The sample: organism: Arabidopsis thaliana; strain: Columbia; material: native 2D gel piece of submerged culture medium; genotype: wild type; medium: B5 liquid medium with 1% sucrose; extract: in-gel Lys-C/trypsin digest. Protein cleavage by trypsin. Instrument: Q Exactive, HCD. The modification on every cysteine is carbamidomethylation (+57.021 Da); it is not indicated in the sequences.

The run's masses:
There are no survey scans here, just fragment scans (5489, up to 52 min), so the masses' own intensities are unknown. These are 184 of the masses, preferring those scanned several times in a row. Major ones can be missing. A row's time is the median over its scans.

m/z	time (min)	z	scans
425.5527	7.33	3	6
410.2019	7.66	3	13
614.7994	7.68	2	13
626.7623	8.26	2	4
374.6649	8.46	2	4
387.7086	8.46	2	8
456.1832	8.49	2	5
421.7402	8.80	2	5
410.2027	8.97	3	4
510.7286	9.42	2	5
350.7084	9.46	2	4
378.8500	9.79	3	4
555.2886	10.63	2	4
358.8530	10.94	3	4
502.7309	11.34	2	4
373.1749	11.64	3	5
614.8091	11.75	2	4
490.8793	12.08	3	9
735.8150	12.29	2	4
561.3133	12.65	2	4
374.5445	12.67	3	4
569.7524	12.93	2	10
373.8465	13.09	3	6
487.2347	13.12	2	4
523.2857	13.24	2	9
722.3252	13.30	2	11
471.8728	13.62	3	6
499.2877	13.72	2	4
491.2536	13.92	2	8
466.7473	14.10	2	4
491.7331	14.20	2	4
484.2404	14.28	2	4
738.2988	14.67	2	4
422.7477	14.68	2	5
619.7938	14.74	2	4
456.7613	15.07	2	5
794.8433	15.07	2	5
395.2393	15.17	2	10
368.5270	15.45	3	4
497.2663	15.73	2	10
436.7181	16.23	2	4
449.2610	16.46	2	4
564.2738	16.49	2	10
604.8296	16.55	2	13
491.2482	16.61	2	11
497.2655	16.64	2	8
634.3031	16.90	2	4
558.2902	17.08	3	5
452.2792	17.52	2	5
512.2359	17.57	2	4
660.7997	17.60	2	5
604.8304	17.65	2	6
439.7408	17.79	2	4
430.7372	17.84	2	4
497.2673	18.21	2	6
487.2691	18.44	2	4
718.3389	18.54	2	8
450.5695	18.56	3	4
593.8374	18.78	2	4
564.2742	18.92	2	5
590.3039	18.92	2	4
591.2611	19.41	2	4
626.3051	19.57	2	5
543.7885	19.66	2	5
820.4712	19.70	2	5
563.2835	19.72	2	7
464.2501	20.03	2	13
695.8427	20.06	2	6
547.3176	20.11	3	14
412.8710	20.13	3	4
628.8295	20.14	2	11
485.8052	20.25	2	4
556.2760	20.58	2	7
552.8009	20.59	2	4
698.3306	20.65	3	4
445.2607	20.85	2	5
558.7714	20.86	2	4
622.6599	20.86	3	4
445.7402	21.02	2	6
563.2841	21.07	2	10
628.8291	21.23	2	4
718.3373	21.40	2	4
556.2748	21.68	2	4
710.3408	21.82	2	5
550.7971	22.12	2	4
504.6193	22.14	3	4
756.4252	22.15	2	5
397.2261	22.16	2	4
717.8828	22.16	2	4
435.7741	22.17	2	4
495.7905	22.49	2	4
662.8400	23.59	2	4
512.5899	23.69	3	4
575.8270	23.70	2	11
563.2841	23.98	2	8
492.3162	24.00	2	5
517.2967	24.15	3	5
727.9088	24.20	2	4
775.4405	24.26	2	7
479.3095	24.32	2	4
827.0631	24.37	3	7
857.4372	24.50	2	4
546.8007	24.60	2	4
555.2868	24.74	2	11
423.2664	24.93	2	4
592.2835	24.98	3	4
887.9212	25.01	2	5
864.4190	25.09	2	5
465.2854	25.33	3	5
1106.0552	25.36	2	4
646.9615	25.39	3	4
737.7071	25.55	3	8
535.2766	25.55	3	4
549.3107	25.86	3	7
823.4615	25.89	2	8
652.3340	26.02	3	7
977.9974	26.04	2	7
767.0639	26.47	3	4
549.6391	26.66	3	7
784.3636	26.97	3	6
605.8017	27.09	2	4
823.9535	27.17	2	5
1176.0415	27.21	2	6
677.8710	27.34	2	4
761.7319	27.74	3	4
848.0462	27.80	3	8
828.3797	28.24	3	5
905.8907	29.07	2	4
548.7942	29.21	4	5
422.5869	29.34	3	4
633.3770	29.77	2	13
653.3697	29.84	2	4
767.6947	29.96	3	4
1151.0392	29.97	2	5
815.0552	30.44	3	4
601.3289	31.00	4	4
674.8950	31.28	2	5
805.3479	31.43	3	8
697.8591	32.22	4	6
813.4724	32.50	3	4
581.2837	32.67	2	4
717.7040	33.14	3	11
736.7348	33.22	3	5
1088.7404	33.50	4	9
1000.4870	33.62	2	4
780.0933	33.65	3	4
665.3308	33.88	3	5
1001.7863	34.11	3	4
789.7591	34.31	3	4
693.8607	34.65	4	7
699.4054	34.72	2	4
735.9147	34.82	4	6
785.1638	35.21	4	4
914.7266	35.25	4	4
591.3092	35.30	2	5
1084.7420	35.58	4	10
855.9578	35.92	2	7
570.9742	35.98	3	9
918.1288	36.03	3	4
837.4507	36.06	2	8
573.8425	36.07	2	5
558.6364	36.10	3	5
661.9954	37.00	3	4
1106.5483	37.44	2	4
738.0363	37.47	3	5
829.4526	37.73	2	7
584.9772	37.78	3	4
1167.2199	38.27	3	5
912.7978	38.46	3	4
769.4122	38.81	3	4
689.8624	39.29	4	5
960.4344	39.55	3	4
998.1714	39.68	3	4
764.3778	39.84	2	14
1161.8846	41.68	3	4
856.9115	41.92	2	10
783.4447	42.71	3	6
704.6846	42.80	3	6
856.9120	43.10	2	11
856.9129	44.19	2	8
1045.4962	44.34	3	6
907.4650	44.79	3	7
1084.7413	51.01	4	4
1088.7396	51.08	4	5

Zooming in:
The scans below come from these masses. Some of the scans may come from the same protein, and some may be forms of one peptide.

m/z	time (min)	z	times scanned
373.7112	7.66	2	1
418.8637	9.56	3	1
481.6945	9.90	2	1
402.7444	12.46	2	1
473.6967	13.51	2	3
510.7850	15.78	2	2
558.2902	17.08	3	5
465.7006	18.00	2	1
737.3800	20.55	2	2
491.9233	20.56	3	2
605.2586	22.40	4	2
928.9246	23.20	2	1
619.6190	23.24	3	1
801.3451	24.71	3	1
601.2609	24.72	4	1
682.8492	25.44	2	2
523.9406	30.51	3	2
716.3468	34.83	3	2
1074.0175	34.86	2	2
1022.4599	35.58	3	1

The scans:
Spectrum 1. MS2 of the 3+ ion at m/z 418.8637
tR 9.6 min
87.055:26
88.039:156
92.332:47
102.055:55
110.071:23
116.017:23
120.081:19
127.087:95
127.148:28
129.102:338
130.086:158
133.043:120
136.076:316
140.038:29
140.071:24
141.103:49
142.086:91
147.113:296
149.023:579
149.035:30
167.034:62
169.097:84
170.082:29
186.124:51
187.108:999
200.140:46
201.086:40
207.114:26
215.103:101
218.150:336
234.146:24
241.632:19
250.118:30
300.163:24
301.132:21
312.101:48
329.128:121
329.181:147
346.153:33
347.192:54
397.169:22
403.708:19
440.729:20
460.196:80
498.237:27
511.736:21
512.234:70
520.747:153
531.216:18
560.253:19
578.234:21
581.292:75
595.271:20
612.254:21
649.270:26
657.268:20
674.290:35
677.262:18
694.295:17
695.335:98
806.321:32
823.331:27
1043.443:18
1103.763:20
Best match: DVCKNYQEAK
Match confidence: good
Identified fragments:
87.06  immonium N
88.04  a1
102.06  immonium E
129.10  y1-18
130.09  y1-17
133.04  immonium C(cam)
136.08  immonium Y
147.11  y1
187.11  a2
200.14  y2-18
201.09  EA internal
215.10  b2
218.15  y2
329.18  y3-18
347.19  y3
440.73  y7(2+)
511.74  y8-18(2+)
512.23  y8-17(2+)
520.75  y8(2+)

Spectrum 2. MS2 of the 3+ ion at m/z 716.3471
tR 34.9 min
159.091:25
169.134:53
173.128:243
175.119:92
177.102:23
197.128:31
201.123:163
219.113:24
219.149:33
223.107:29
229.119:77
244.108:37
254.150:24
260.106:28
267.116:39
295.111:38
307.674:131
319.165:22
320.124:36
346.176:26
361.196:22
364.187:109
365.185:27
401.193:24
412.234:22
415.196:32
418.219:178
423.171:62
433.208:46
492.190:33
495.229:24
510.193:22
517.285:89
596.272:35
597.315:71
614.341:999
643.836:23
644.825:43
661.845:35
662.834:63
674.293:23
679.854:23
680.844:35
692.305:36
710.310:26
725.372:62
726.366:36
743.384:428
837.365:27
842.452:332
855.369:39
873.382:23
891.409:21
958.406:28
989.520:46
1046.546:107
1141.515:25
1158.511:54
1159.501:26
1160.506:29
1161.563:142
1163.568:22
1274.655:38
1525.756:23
Best match: TVYMQSYIDGFVEPVGWR
Match confidence: firm
Identified fragments:
159.09  immonium W
169.13  PV-28 internal
173.13  a2
175.12  y1
197.13  PV internal
201.12  b2
229.12  ID internal
244.11  GW internal
254.15  PVG internal
260.11  MQ internal
267.12  YM-28 internal
295.11  YM internal
307.67  y5(2+)
320.12  DGF internal
346.18  b3-18
361.20  y2
364.19  b3
401.19  y3-17
418.22  y3
423.17  YMQ internal
433.21  IDGF internal
495.23  b4
517.29  y4
597.32  y5-17
614.34  y5
692.31  b6-18
710.31  b6
725.37  y6-18
743.38  y6
842.45  y7
855.37  b7-18
873.38  b7
989.52  y8
1046.55  y9
1158.51  b10
1161.56  y10
1274.66  y11

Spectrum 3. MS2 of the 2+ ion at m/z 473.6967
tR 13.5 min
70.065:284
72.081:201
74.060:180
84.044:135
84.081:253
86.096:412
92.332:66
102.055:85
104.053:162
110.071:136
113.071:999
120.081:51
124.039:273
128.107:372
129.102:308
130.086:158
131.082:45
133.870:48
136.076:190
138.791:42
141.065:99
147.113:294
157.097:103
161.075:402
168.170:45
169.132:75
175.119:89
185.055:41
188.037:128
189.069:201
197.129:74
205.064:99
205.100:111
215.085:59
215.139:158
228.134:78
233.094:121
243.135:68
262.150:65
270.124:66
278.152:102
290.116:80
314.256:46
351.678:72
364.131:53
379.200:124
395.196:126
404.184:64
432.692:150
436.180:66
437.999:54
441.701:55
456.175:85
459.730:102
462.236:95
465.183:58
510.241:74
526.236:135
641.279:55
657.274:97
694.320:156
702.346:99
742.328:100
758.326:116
Best match: GMTMM[Oxidation]TMK
Match confidence: tentative
Other possibilities: GMTM[Oxidation]MTMK (speculative); GM[Oxidation]TMMTMK (speculative)
Localization is not certain.
Identified fragments (first sequence):
74.06  immonium T
84.08  immonium K-17
104.05  immonium M
129.10  y1-18
130.09  y1-17
147.11  y1
161.08  a2
189.07  b2
278.15  y2
290.12  b3
379.20  y3
436.18  y7-18(2+)
441.70  p-64(2+)
462.24  y4-64
465.18  p-17(2+)
526.24  y4
657.27  y5
758.33  y6

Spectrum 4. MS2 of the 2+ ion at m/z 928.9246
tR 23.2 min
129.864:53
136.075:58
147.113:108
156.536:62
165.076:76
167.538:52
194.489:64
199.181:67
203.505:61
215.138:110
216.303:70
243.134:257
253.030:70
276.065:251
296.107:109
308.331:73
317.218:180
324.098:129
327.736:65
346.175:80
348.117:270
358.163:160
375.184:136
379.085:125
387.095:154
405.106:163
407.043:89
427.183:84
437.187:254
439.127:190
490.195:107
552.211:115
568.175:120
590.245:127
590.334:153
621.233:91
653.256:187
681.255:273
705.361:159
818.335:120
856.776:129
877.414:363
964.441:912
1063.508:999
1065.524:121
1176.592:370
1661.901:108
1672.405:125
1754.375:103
Best match: IEDCYIVSGDDCIAVK
Match confidence: firm
Identified fragments:
136.08  immonium Y
147.11  y1
215.14  a2
243.13  b2
276.07  DC internal
317.22  y3
358.16  b3
387.10  EDC-18 internal
405.11  EDC internal
437.19  CYI internal
439.13  DCY internal
552.21  DCYI internal
568.18  EDCY internal
590.33  y5
653.26  a5
681.26  b5
705.36  y6
877.41  y8
964.44  y9
1063.51  y10
1176.59  y11

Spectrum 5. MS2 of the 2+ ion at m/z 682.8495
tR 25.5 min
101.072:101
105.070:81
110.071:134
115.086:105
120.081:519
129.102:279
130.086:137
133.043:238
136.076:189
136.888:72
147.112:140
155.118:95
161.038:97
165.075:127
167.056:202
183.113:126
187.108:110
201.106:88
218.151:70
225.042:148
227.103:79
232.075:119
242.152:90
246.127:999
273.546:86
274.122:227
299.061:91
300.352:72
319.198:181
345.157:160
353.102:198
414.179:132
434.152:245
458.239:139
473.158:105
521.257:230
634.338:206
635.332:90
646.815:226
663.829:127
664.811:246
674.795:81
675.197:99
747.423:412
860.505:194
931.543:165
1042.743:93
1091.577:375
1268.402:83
Best match: CLCAILLSDTAK
Match confidence: firm
Identified fragments:
129.10  y1-18
130.09  y1-17
133.04  a1
147.11  y1
218.15  y2
232.08  CA internal
246.13  a2
274.12  b2
319.20  y3
345.16  LCA internal
434.15  b3
458.24  LCAI internal
521.26  y5
634.34  y6
747.42  y7
860.51  y8
931.54  y9
1091.58  y10

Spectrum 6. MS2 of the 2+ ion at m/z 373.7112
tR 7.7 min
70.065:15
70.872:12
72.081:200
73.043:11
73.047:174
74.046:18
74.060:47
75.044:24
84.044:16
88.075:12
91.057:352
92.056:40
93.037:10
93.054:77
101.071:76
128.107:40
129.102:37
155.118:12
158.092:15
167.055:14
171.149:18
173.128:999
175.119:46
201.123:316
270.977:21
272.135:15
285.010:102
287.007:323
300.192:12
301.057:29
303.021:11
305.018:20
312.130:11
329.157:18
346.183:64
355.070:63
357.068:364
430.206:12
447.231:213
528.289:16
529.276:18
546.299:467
Best match: TVVTGNR
Match confidence: firm
Identified fragments:
72.08  immonium V
74.06  a1
158.09  y1-17
173.13  a2
175.12  y1
201.12  b2
272.14  y2-17
300.19  b3
329.16  y3-17
346.18  y3
430.21  y4-17
447.23  y4
528.29  y5-18
529.28  y5-17
546.30  y5

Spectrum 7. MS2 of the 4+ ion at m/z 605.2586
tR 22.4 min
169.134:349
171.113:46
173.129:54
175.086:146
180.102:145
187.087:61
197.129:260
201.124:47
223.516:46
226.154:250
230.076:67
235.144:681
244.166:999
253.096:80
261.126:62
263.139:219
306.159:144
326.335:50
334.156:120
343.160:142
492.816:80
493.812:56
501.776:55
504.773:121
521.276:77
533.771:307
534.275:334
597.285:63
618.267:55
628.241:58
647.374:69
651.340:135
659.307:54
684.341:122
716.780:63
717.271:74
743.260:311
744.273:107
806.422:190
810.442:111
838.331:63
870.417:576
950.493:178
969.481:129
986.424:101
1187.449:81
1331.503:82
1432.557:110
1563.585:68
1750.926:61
Best match: YVFWM[Oxidation]TGSYGSHPDDHYDPK
Match confidence: good
Identified fragments:
180.10  y3(2+)
226.15  y2-18
235.14  a2
244.17  y2
263.14  b2
628.24  PDDHY internal
659.31  y5
743.26  PDDHYD internal
986.42  y8

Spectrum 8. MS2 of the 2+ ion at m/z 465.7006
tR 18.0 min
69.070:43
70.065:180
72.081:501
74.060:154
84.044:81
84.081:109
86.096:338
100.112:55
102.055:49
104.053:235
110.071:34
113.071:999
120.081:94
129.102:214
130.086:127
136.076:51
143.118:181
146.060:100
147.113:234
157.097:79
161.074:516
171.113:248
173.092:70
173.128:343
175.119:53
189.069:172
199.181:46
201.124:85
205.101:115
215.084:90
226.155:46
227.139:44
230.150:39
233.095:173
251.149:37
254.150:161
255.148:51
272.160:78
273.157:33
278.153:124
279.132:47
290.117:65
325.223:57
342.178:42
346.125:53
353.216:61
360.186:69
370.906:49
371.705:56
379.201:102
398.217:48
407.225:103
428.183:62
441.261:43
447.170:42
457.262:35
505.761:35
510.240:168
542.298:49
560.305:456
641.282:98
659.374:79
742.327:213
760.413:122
Best match: GMTMMTMK
Match confidence: firm
Identified fragments:
74.06  immonium T
84.08  immonium K-17
104.05  immonium M
129.10  y1-18
130.09  y1-17
147.11  y1
161.07  a2
189.07  b2
278.15  y2
290.12  b3
379.20  y3
428.18  y7-18(2+)
510.24  y4
641.28  y5
742.33  y6

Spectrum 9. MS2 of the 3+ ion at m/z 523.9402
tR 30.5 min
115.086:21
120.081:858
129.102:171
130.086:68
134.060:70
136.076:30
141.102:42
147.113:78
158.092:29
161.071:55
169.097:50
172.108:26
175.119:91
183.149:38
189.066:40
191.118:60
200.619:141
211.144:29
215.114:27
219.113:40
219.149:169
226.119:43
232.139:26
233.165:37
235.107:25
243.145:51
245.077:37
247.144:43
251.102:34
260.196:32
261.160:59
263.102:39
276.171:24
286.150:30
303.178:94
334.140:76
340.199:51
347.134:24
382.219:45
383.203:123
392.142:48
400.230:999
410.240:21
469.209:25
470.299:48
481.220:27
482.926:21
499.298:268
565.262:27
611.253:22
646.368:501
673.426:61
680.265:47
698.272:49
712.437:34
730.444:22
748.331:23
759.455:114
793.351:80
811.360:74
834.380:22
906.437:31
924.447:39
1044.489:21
Best match: FADYGGSLLFVPAGR
Match confidence: firm
Identified fragments:
120.08  immonium F
136.08  immonium Y
141.10  PA-28 internal
158.09  y1-17
169.10  PA internal
175.12  y1
191.12  a2
200.62  y4(2+)
215.11  y2-17
219.11  b2
219.15  FV-28 internal
226.12  PAG internal
232.14  y2
233.17  LF-28 internal
247.14  FV internal
261.16  LF internal
286.15  y3-17
303.18  y3
334.14  b3
382.22  y4-18
383.20  y4-17
400.23  y4
499.30  y5
646.37  y6
680.27  b7-18
698.27  b7
759.46  y7
793.35  b8-18
811.36  b8
906.44  b9-18
924.45  b9

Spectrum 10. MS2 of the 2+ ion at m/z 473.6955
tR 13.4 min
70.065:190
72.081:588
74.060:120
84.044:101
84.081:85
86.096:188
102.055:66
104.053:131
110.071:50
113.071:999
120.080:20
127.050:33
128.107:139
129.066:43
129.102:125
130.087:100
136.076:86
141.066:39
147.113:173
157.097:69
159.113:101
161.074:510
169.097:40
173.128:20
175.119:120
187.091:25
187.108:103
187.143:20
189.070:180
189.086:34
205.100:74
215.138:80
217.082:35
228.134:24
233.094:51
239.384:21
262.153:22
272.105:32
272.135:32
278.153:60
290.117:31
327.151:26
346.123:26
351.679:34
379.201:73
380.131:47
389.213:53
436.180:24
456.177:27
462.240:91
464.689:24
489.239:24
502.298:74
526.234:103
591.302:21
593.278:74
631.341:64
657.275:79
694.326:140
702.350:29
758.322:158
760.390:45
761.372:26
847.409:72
Compared with scan 8, the neutral mass is about 15.99 Da heavier. Recurring here: scan 8's b2, b3, y1, y2 and y3. Shifted by that mass: scan 8's y4 to 526.23, y5 to 657.28, y6 to 758.32.
Best match: GMTMM[Oxidation]TMK
Match confidence: firm
Identified fragments:
74.06  immonium T
84.08  immonium K-17
104.05  immonium M
129.10  y1-18
130.09  y1-17
147.11  y1
161.07  a2
189.07  b2
272.11  b3-18
278.15  y2
290.12  b3
379.20  y3
380.13  TMM[Oxidation] internal
436.18  y7-18(2+)
462.24  y4-64
464.69  p-18(2+)
526.23  y4
593.28  y5-64
657.28  y5
694.33  y6-64
758.32  y6
Likely also present: VSEELVDR, charge 2, m/z 473.75; its peaks: y1 175.12, b2 187.11, y3 389.21, y4 502.30, y5 631.34, y7 847.41

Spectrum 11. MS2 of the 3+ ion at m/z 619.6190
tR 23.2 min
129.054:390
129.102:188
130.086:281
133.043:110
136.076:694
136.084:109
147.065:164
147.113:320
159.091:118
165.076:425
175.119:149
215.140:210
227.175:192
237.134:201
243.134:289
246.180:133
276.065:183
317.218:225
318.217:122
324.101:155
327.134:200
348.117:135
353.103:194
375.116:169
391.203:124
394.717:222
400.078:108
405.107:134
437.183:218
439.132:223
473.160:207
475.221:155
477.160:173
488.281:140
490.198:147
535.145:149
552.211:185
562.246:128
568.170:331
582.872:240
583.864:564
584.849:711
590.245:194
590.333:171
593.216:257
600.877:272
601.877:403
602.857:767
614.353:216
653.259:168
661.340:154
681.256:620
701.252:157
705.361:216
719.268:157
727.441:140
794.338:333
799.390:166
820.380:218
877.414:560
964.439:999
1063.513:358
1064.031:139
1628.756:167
The same neutral mass as scan 4, in a different charge state and at about the same time. The peaks in common include that scan's b5, y1, y3, y5, y6, y8, y9 and y10.
Best match: IEDCYIVSGDDCIAVK
Match confidence: firm
Identified fragments:
129.10  y1-18
130.09  y1-17
133.04  immonium C(cam)
136.08  immonium Y
147.11  y1
215.14  a2
243.13  b2
246.18  y2
317.22  y3
375.12  SGDD internal
405.11  EDC internal
437.18  CYI internal
552.21  DCYI internal
568.17  EDCY internal
590.33  y5
653.26  a5
681.26  b5
705.36  y6
794.34  b6
820.38  y7
877.41  y8
964.44  y9
1063.51  y10

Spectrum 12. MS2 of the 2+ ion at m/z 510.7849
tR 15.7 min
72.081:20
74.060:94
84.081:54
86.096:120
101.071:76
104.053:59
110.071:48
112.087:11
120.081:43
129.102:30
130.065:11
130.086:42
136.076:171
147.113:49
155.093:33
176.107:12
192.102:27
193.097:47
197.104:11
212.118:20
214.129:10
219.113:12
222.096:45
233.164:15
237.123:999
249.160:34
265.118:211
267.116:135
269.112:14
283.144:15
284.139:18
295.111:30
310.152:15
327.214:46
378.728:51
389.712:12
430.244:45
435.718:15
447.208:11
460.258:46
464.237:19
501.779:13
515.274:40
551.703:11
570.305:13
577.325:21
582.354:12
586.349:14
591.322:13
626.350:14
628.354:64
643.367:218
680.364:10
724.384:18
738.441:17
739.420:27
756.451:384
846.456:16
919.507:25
Best match: TYLGRPWK
Match confidence: firm
Identified fragments:
74.06  a1
84.08  immonium K-17
86.10  immonium L/I
112.09  immonium R-17
129.10  y1-18
130.09  y1-17
136.08  immonium Y
147.11  y1
214.13  GR internal
237.12  a2
265.12  b2
284.14  PW internal
327.21  LGR internal
378.73  y6(2+)
430.24  y3
460.26  y7(2+)
501.78  p-18(2+)
586.35  y4
591.32  b5
643.37  y5
739.42  y6-17
756.45  y6
919.51  y7

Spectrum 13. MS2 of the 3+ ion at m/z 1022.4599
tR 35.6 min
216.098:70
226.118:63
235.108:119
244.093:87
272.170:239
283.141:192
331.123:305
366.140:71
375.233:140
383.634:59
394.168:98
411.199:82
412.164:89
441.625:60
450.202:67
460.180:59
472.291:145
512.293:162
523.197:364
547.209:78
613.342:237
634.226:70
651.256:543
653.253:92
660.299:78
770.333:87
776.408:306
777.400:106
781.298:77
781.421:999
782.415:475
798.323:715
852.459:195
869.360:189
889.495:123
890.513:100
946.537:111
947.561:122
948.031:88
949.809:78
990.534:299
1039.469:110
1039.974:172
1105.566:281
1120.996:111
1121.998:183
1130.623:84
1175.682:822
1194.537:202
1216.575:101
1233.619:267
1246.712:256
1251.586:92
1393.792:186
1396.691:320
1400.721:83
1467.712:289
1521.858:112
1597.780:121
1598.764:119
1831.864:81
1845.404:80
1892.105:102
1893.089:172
Best match: SGADFSIFYSCSFEAYQDTLYTHSLR
Match confidence: firm
Identified fragments:
216.10  b3
244.09  GAD internal
331.12  b4
375.23  y3
460.18  b5-18
512.29  y4
547.21  b6-18
613.34  y5
660.30  b7-18
776.41  y6
889.50  y7
990.53  y8
1039.47  y17(2+)
1039.97  y17(2+) isotope
1105.57  y9
1121.00  y18(2+)
1194.54  y19(2+)
1216.58  y10-17
1233.62  y10
1396.69  y11
1467.71  y12

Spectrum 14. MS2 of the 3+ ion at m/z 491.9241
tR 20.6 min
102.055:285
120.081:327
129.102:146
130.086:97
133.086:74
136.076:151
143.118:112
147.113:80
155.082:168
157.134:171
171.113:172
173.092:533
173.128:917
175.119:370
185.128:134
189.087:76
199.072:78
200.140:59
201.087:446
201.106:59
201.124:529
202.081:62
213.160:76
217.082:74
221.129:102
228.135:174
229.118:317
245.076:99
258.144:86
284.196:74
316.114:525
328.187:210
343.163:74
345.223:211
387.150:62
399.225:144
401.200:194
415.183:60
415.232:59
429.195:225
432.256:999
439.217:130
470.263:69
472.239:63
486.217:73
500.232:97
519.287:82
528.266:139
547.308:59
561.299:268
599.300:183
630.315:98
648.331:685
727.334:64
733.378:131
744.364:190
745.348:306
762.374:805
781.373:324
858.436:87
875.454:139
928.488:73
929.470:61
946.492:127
Best match: AEDIVAINSESGIR
Match confidence: firm
Identified fragments:
102.06  immonium E
143.12  VA-28 internal
157.13  AI-28 internal
171.11  VA internal
173.09  a2
175.12  y1
185.13  AI internal
189.09  SE-28 internal
199.07  SE-18 internal
200.14  IN-28 internal
201.09  b2
201.12  DI-28 internal
202.08  NS internal
213.16  IV internal
217.08  SE internal
228.14  IN internal
229.12  DI internal
245.08  ED internal
258.14  SGI internal
284.20  IVA internal
316.11  b3
328.19  DIV internal
345.22  y3
399.23  DIVA internal
401.20  a4
415.23  y4-17
429.20  b4
432.26  y4
528.27  b5
561.30  y5
599.30  b6
630.32  y6-18
648.33  y6
744.36  y7-18
745.35  y7-17
762.37  y7
858.44  y8-17
875.45  y8
928.49  y9-18
929.47  y9-17
946.49  y9

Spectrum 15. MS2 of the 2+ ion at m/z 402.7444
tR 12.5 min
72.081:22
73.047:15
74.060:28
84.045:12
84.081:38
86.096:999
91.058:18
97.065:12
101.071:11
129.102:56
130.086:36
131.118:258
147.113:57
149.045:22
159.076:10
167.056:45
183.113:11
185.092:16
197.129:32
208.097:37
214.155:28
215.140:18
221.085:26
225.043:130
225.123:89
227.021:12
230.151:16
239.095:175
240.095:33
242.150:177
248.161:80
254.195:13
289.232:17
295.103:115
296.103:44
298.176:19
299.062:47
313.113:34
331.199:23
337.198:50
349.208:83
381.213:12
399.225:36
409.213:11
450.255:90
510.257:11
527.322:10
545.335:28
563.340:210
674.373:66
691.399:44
Best match: LQLTTTK
Match confidence: firm
Identified fragments:
74.06  immonium T
84.05  immonium Q-17
84.08  immonium K-17
86.10  immonium L/I
101.07  immonium Q
129.10  y1-18
130.09  y1-17
147.11  y1
197.13  LT-18 internal
214.16  a2
215.14  LT internal
225.12  b2-17
230.15  y2-18
242.15  b2
248.16  y2
331.20  y3-18
337.20  y6-18(2+)
349.21  y3
450.26  y4
563.34  y5
674.37  y6-17
691.40  y6

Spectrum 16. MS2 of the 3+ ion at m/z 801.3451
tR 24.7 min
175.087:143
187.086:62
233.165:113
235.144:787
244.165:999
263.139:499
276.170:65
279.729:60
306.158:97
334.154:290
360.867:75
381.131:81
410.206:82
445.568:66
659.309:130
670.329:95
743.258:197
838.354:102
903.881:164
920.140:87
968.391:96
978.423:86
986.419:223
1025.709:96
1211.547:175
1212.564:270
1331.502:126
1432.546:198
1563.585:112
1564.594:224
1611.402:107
Relative to scan 7, this peptide measures about 15.99 Da lighter. Recurring here: scan 7's b2, y2, y5 and y8.
Best match: YVFWMTGSYGSHPDDHYDPK
Match confidence: good
Identified fragments:
235.14  a2
244.17  y2
263.14  b2
306.16  FW-28 internal
334.15  FW internal
410.21  b3
659.31  y5
743.26  PDDHYD internal
838.35  y15(2+)
903.88  y16(2+)
986.42  y8

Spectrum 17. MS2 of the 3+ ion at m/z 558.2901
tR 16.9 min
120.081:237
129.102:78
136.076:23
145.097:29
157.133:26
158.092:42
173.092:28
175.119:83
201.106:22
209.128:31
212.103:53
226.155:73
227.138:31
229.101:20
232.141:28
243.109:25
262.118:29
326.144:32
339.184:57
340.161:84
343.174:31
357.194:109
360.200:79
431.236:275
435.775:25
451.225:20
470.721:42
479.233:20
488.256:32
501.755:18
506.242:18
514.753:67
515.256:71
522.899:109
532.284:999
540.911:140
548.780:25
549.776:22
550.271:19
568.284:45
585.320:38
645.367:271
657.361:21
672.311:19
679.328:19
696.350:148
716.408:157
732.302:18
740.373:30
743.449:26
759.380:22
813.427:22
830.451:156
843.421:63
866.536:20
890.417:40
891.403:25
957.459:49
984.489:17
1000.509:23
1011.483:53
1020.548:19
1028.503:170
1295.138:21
Best match: KPMPNQFNAITAQGR
Match confidence: firm
Identified fragments:
120.08  immonium F
145.10  TA-28 internal
158.09  y1-17
173.09  TA internal
175.12  y1
201.11  PM-28 internal
209.13  b2-17
212.10  PN internal
226.16  b2
229.10  PM internal
232.14  y2
243.11  NQ internal
262.12  FN internal
339.18  b3-18
340.16  b6-17(2+)
343.17  y3-17
357.19  b3
360.20  y3
431.24  y4
470.72  b8-17(2+)
479.23  b8(2+)
506.24  b9-17(2+)
514.75  b9(2+)
515.26  y5-17
532.28  y5
550.27  b5-18
568.28  b5
645.37  y6
672.31  PNQFNA internal
679.33  b6-17
696.35  b6
716.41  y7
813.43  y8-17
830.45  y8
843.42  b7
957.46  b8
1000.51  a9
1011.48  b9-17
1028.50  b9

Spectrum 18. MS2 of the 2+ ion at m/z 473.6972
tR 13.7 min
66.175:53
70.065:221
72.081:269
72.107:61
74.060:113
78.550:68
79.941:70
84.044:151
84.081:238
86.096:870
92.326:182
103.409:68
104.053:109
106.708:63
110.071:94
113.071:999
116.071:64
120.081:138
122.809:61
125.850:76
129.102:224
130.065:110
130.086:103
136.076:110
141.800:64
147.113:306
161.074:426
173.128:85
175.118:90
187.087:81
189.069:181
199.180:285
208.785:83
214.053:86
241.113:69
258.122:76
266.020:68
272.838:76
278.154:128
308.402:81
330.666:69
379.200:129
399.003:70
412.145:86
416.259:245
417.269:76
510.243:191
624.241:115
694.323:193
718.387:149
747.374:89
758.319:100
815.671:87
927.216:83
The same precursor as scan 10 and at about the same time. A modification may sit on another residue here, which would move the fragments between the two sites. The peaks in common include scan 10's b2, y1, y2, y3 and y6.
Best match: GMTM[Oxidation]MTMK
Match confidence: good
Identified fragments:
74.06  immonium T
84.08  immonium K-17
104.05  immonium M
129.10  y1-18
130.09  y1-17
147.11  y1
161.07  a2
189.07  b2
278.15  y2
379.20  y3
510.24  y4
694.32  y6-64
758.32  y6

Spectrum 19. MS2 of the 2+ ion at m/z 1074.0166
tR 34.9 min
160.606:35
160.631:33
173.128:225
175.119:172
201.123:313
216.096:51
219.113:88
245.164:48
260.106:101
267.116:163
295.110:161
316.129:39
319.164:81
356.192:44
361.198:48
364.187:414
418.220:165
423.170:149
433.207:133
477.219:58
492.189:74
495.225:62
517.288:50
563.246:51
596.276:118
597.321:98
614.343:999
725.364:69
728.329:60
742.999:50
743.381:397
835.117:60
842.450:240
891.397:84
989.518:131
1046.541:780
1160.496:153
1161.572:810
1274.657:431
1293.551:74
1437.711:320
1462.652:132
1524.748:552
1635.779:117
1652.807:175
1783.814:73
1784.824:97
The same neutral mass as scan 2, at another charge and at about the same time. The peaks in common include that scan's y4, y5, y6, y7, y8, y9, y10 and y11.
Best match: TVYMQSYIDGFVEPVGWR
Match confidence: firm
Identified fragments:
173.13  a2
175.12  y1
201.12  b2
216.10  QS internal
260.11  MQ internal
267.12  YM-28 internal
295.11  YM internal
361.20  y2
364.19  b3
418.22  y3
423.17  YMQ internal
433.21  IDGF internal
477.22  b4-18
495.23  b4
517.29  y4
597.32  y5-17
614.34  y5
743.38  y6
842.45  y7
989.52  y8
1046.54  y9
1161.57  y10
1274.66  y11
1437.71  y12
1524.75  y13
1635.78  y14-17
1652.81  y14

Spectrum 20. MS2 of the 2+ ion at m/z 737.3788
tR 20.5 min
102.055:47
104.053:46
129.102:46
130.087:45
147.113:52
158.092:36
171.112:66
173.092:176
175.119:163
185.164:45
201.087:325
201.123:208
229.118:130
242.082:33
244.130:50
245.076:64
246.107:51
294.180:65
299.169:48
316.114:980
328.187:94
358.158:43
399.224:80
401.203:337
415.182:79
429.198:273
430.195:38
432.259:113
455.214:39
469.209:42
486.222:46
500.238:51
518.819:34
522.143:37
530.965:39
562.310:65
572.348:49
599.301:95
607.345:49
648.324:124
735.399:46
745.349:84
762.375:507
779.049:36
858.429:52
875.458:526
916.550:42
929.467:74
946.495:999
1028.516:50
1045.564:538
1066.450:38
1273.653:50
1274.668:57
Same neutral mass as scan 14, at another charge and at about the same time. The peaks in common include that scan's b3, b4, b6, y1, y4, y7, y8 and y9.
Best match: AEDIVAINSESGIR
Match confidence: firm
Identified fragments:
102.06  immonium E
158.09  y1-17
171.11  VA internal
173.09  a2
175.12  y1
201.09  b2
201.12  DI-28 internal
229.12  DI internal
245.08  ED internal
299.17  AIN internal
316.11  b3
328.19  DIV internal
358.16  EDI internal
399.22  DIVA internal
401.20  a4
429.20  b4
432.26  y4
599.30  b6
745.35  y7-17
762.38  y7
858.43  y8-17
875.46  y8
929.47  y9-17
946.50  y9
1045.56  y10

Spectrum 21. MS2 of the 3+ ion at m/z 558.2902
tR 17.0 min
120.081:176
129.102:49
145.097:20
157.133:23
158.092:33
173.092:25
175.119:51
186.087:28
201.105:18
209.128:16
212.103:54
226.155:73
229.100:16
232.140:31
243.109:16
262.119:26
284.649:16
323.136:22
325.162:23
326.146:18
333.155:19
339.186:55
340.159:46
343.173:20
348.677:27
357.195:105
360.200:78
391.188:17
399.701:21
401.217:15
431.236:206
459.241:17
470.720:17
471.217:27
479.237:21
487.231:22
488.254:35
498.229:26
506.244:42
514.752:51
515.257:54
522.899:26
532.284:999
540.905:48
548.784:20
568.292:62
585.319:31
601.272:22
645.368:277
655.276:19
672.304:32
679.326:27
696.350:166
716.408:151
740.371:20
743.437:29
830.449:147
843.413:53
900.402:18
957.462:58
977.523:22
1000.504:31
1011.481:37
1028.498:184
The same precursor as scan 17 and at about the same time. Recurring here: that scan's y1, y2, y3, y4, y5, y6, y7 and y8.
Best match: KPMPNQFNAITAQGR
Match confidence: firm
Identified fragments:
120.08  immonium F
145.10  TA-28 internal
158.09  y1-17
173.09  TA internal
175.12  y1
186.09  NA internal
201.11  PM-28 internal
209.13  b2-17
212.10  PN internal
226.16  b2
229.10  PM internal
232.14  y2
243.11  NQ internal
262.12  FN internal
284.65  b5(2+)
333.16  FNA internal
339.19  b3-18
340.16  PNQ internal
343.17  y3-17
348.68  b6(2+)
357.20  b3
360.20  y3
431.24  y4
470.72  b8-17(2+)
479.24  b8(2+)
487.23  PNQF internal
506.24  b9-17(2+)
514.75  b9(2+)
515.26  y5-17
532.28  y5
568.29  b5
601.27  PNQFN internal
645.37  y6
679.33  b6-17
696.35  b6
716.41  y7
830.45  y8
843.41  b7
957.46  b8
977.52  y9
1000.50  a9
1011.48  b9-17
1028.50  b9

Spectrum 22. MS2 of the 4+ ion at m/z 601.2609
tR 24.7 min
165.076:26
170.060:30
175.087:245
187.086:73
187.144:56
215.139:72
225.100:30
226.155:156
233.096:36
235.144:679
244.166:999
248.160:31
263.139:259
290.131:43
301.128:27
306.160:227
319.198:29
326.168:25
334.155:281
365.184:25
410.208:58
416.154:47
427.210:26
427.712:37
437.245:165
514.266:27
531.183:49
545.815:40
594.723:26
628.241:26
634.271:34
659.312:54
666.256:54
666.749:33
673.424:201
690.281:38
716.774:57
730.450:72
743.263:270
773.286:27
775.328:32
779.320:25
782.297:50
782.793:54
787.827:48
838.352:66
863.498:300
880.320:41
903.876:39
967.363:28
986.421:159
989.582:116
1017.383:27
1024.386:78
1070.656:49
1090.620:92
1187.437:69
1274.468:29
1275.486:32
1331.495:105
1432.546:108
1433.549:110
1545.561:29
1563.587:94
Same neutral mass as scan 16, in a different charge state and at about the same time. Shared peaks include scan 16's b2, b3, y2, y5, y8, y15(2+) and y16(2+).
Best match: YVFWMTGSYGSHPDDHYDPK
Match confidence: good
Identified fragments:
226.16  y2-18
235.14  a2
244.17  y2
263.14  b2
410.21  b3
416.15  DHY internal
531.18  DDHY internal
628.24  PDDHY internal
634.27  y11(2+)
659.31  y5
743.26  PDDHYD internal
779.32  y14-17(2+)
787.83  y14(2+)
838.35  y15(2+)
903.88  y16(2+)
986.42  y8

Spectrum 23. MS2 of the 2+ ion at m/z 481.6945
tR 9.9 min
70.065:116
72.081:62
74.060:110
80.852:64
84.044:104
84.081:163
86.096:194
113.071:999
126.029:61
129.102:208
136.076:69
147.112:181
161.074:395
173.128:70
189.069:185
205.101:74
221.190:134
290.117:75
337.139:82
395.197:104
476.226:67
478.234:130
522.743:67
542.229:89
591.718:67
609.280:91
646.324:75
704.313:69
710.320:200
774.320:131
Relative to scan 18, the neutral mass is about 15.99 Da heavier. The peaks in common include scan 18's b2 and y1. Moved by the same mass: that scan's y3 to 395.20, y6 to 774.32.
Best match: GMTMM[Oxidation]TM[Oxidation]K
Match confidence: good
Identified fragments:
74.06  immonium T
84.08  immonium K-17
129.10  y1-18
147.11  y1
161.07  a2
189.07  b2
290.12  b3
337.14  y5(2+)
395.20  y3
478.23  y4-64
542.23  y4
710.32  y6-64
774.32  y6

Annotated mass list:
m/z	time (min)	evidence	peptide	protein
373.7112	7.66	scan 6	TVVTGNR	PME7 (or a close relative)
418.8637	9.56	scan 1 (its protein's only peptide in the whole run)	DVCKNYQEAK	ALB of Bos taurus, a contaminant (rests on one peptide)
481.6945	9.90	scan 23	GMTMM[Oxidation]TM[Oxidation]K	Polygalacturonase (A0A5S9XVT1)
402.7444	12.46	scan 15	LQLTTTK	ASD1
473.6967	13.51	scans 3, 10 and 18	GMTMM[Oxidation]TMK	Polygalacturonase (A0A5S9XVT1)
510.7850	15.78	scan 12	TYLGRPWK	PME7 (or a close relative)
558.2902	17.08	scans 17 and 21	KPMPNQFNAITAQGR	PME7
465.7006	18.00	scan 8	GMTMMTMK	Polygalacturonase (A0A5S9XVT1)
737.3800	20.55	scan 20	AEDIVAINSESGIR	Polygalacturonase (A0A5S9XVT1)
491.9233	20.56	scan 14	AEDIVAINSESGIR	Polygalacturonase (A0A5S9XVT1)
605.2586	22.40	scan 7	YVFWM[Oxidation]TGSYGSHPDDHYDPK	Polygalacturonase (A0A5S9XVT1)
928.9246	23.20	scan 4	IEDCYIVSGDDCIAVK	Polygalacturonase (A0A5S9XVT1)
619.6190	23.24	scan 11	IEDCYIVSGDDCIAVK	Polygalacturonase (A0A5S9XVT1)
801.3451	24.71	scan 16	YVFWMTGSYGSHPDDHYDPK	Polygalacturonase (A0A5S9XVT1)
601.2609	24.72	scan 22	YVFWMTGSYGSHPDDHYDPK	Polygalacturonase (A0A5S9XVT1)
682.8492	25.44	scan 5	CLCAILLSDTAK	At3g53980 (Q9M329)
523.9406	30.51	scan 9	FADYGGSLLFVPAGR	Polygalacturonase (A0A5S9XVT1)
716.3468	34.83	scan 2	TVYMQSYIDGFVEPVGWR	PME7
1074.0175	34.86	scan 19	TVYMQSYIDGFVEPVGWR	PME7
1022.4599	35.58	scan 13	SGADFSIFYSCSFEAYQDTLYTHSLR	PME7

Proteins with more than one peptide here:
- Scans 2, 6, 12, 13, 17, 19 and 21: 5 peptides of Probable pectinesterase/pectinesterase inhibitor 7 (PME7, Q9SRX4, Arabidopsis thaliana). These scans cover residues 328-334, 378-403, 435-449, 480-487 and 492-509 of its 579 residues. 2 of the peptides could also come from a close relative.
- Scans 3, 4, 7, 8, 9, 10, 11, 14, 16, 18, 20, 22 and 23: 5 peptides of Polygalacturonase (At4g23500, A0A5S9XVT1, Arabidopsis thaliana). These scans cover residues 97-111, 267-282, 329-342 and 360-387 of its 495 residues.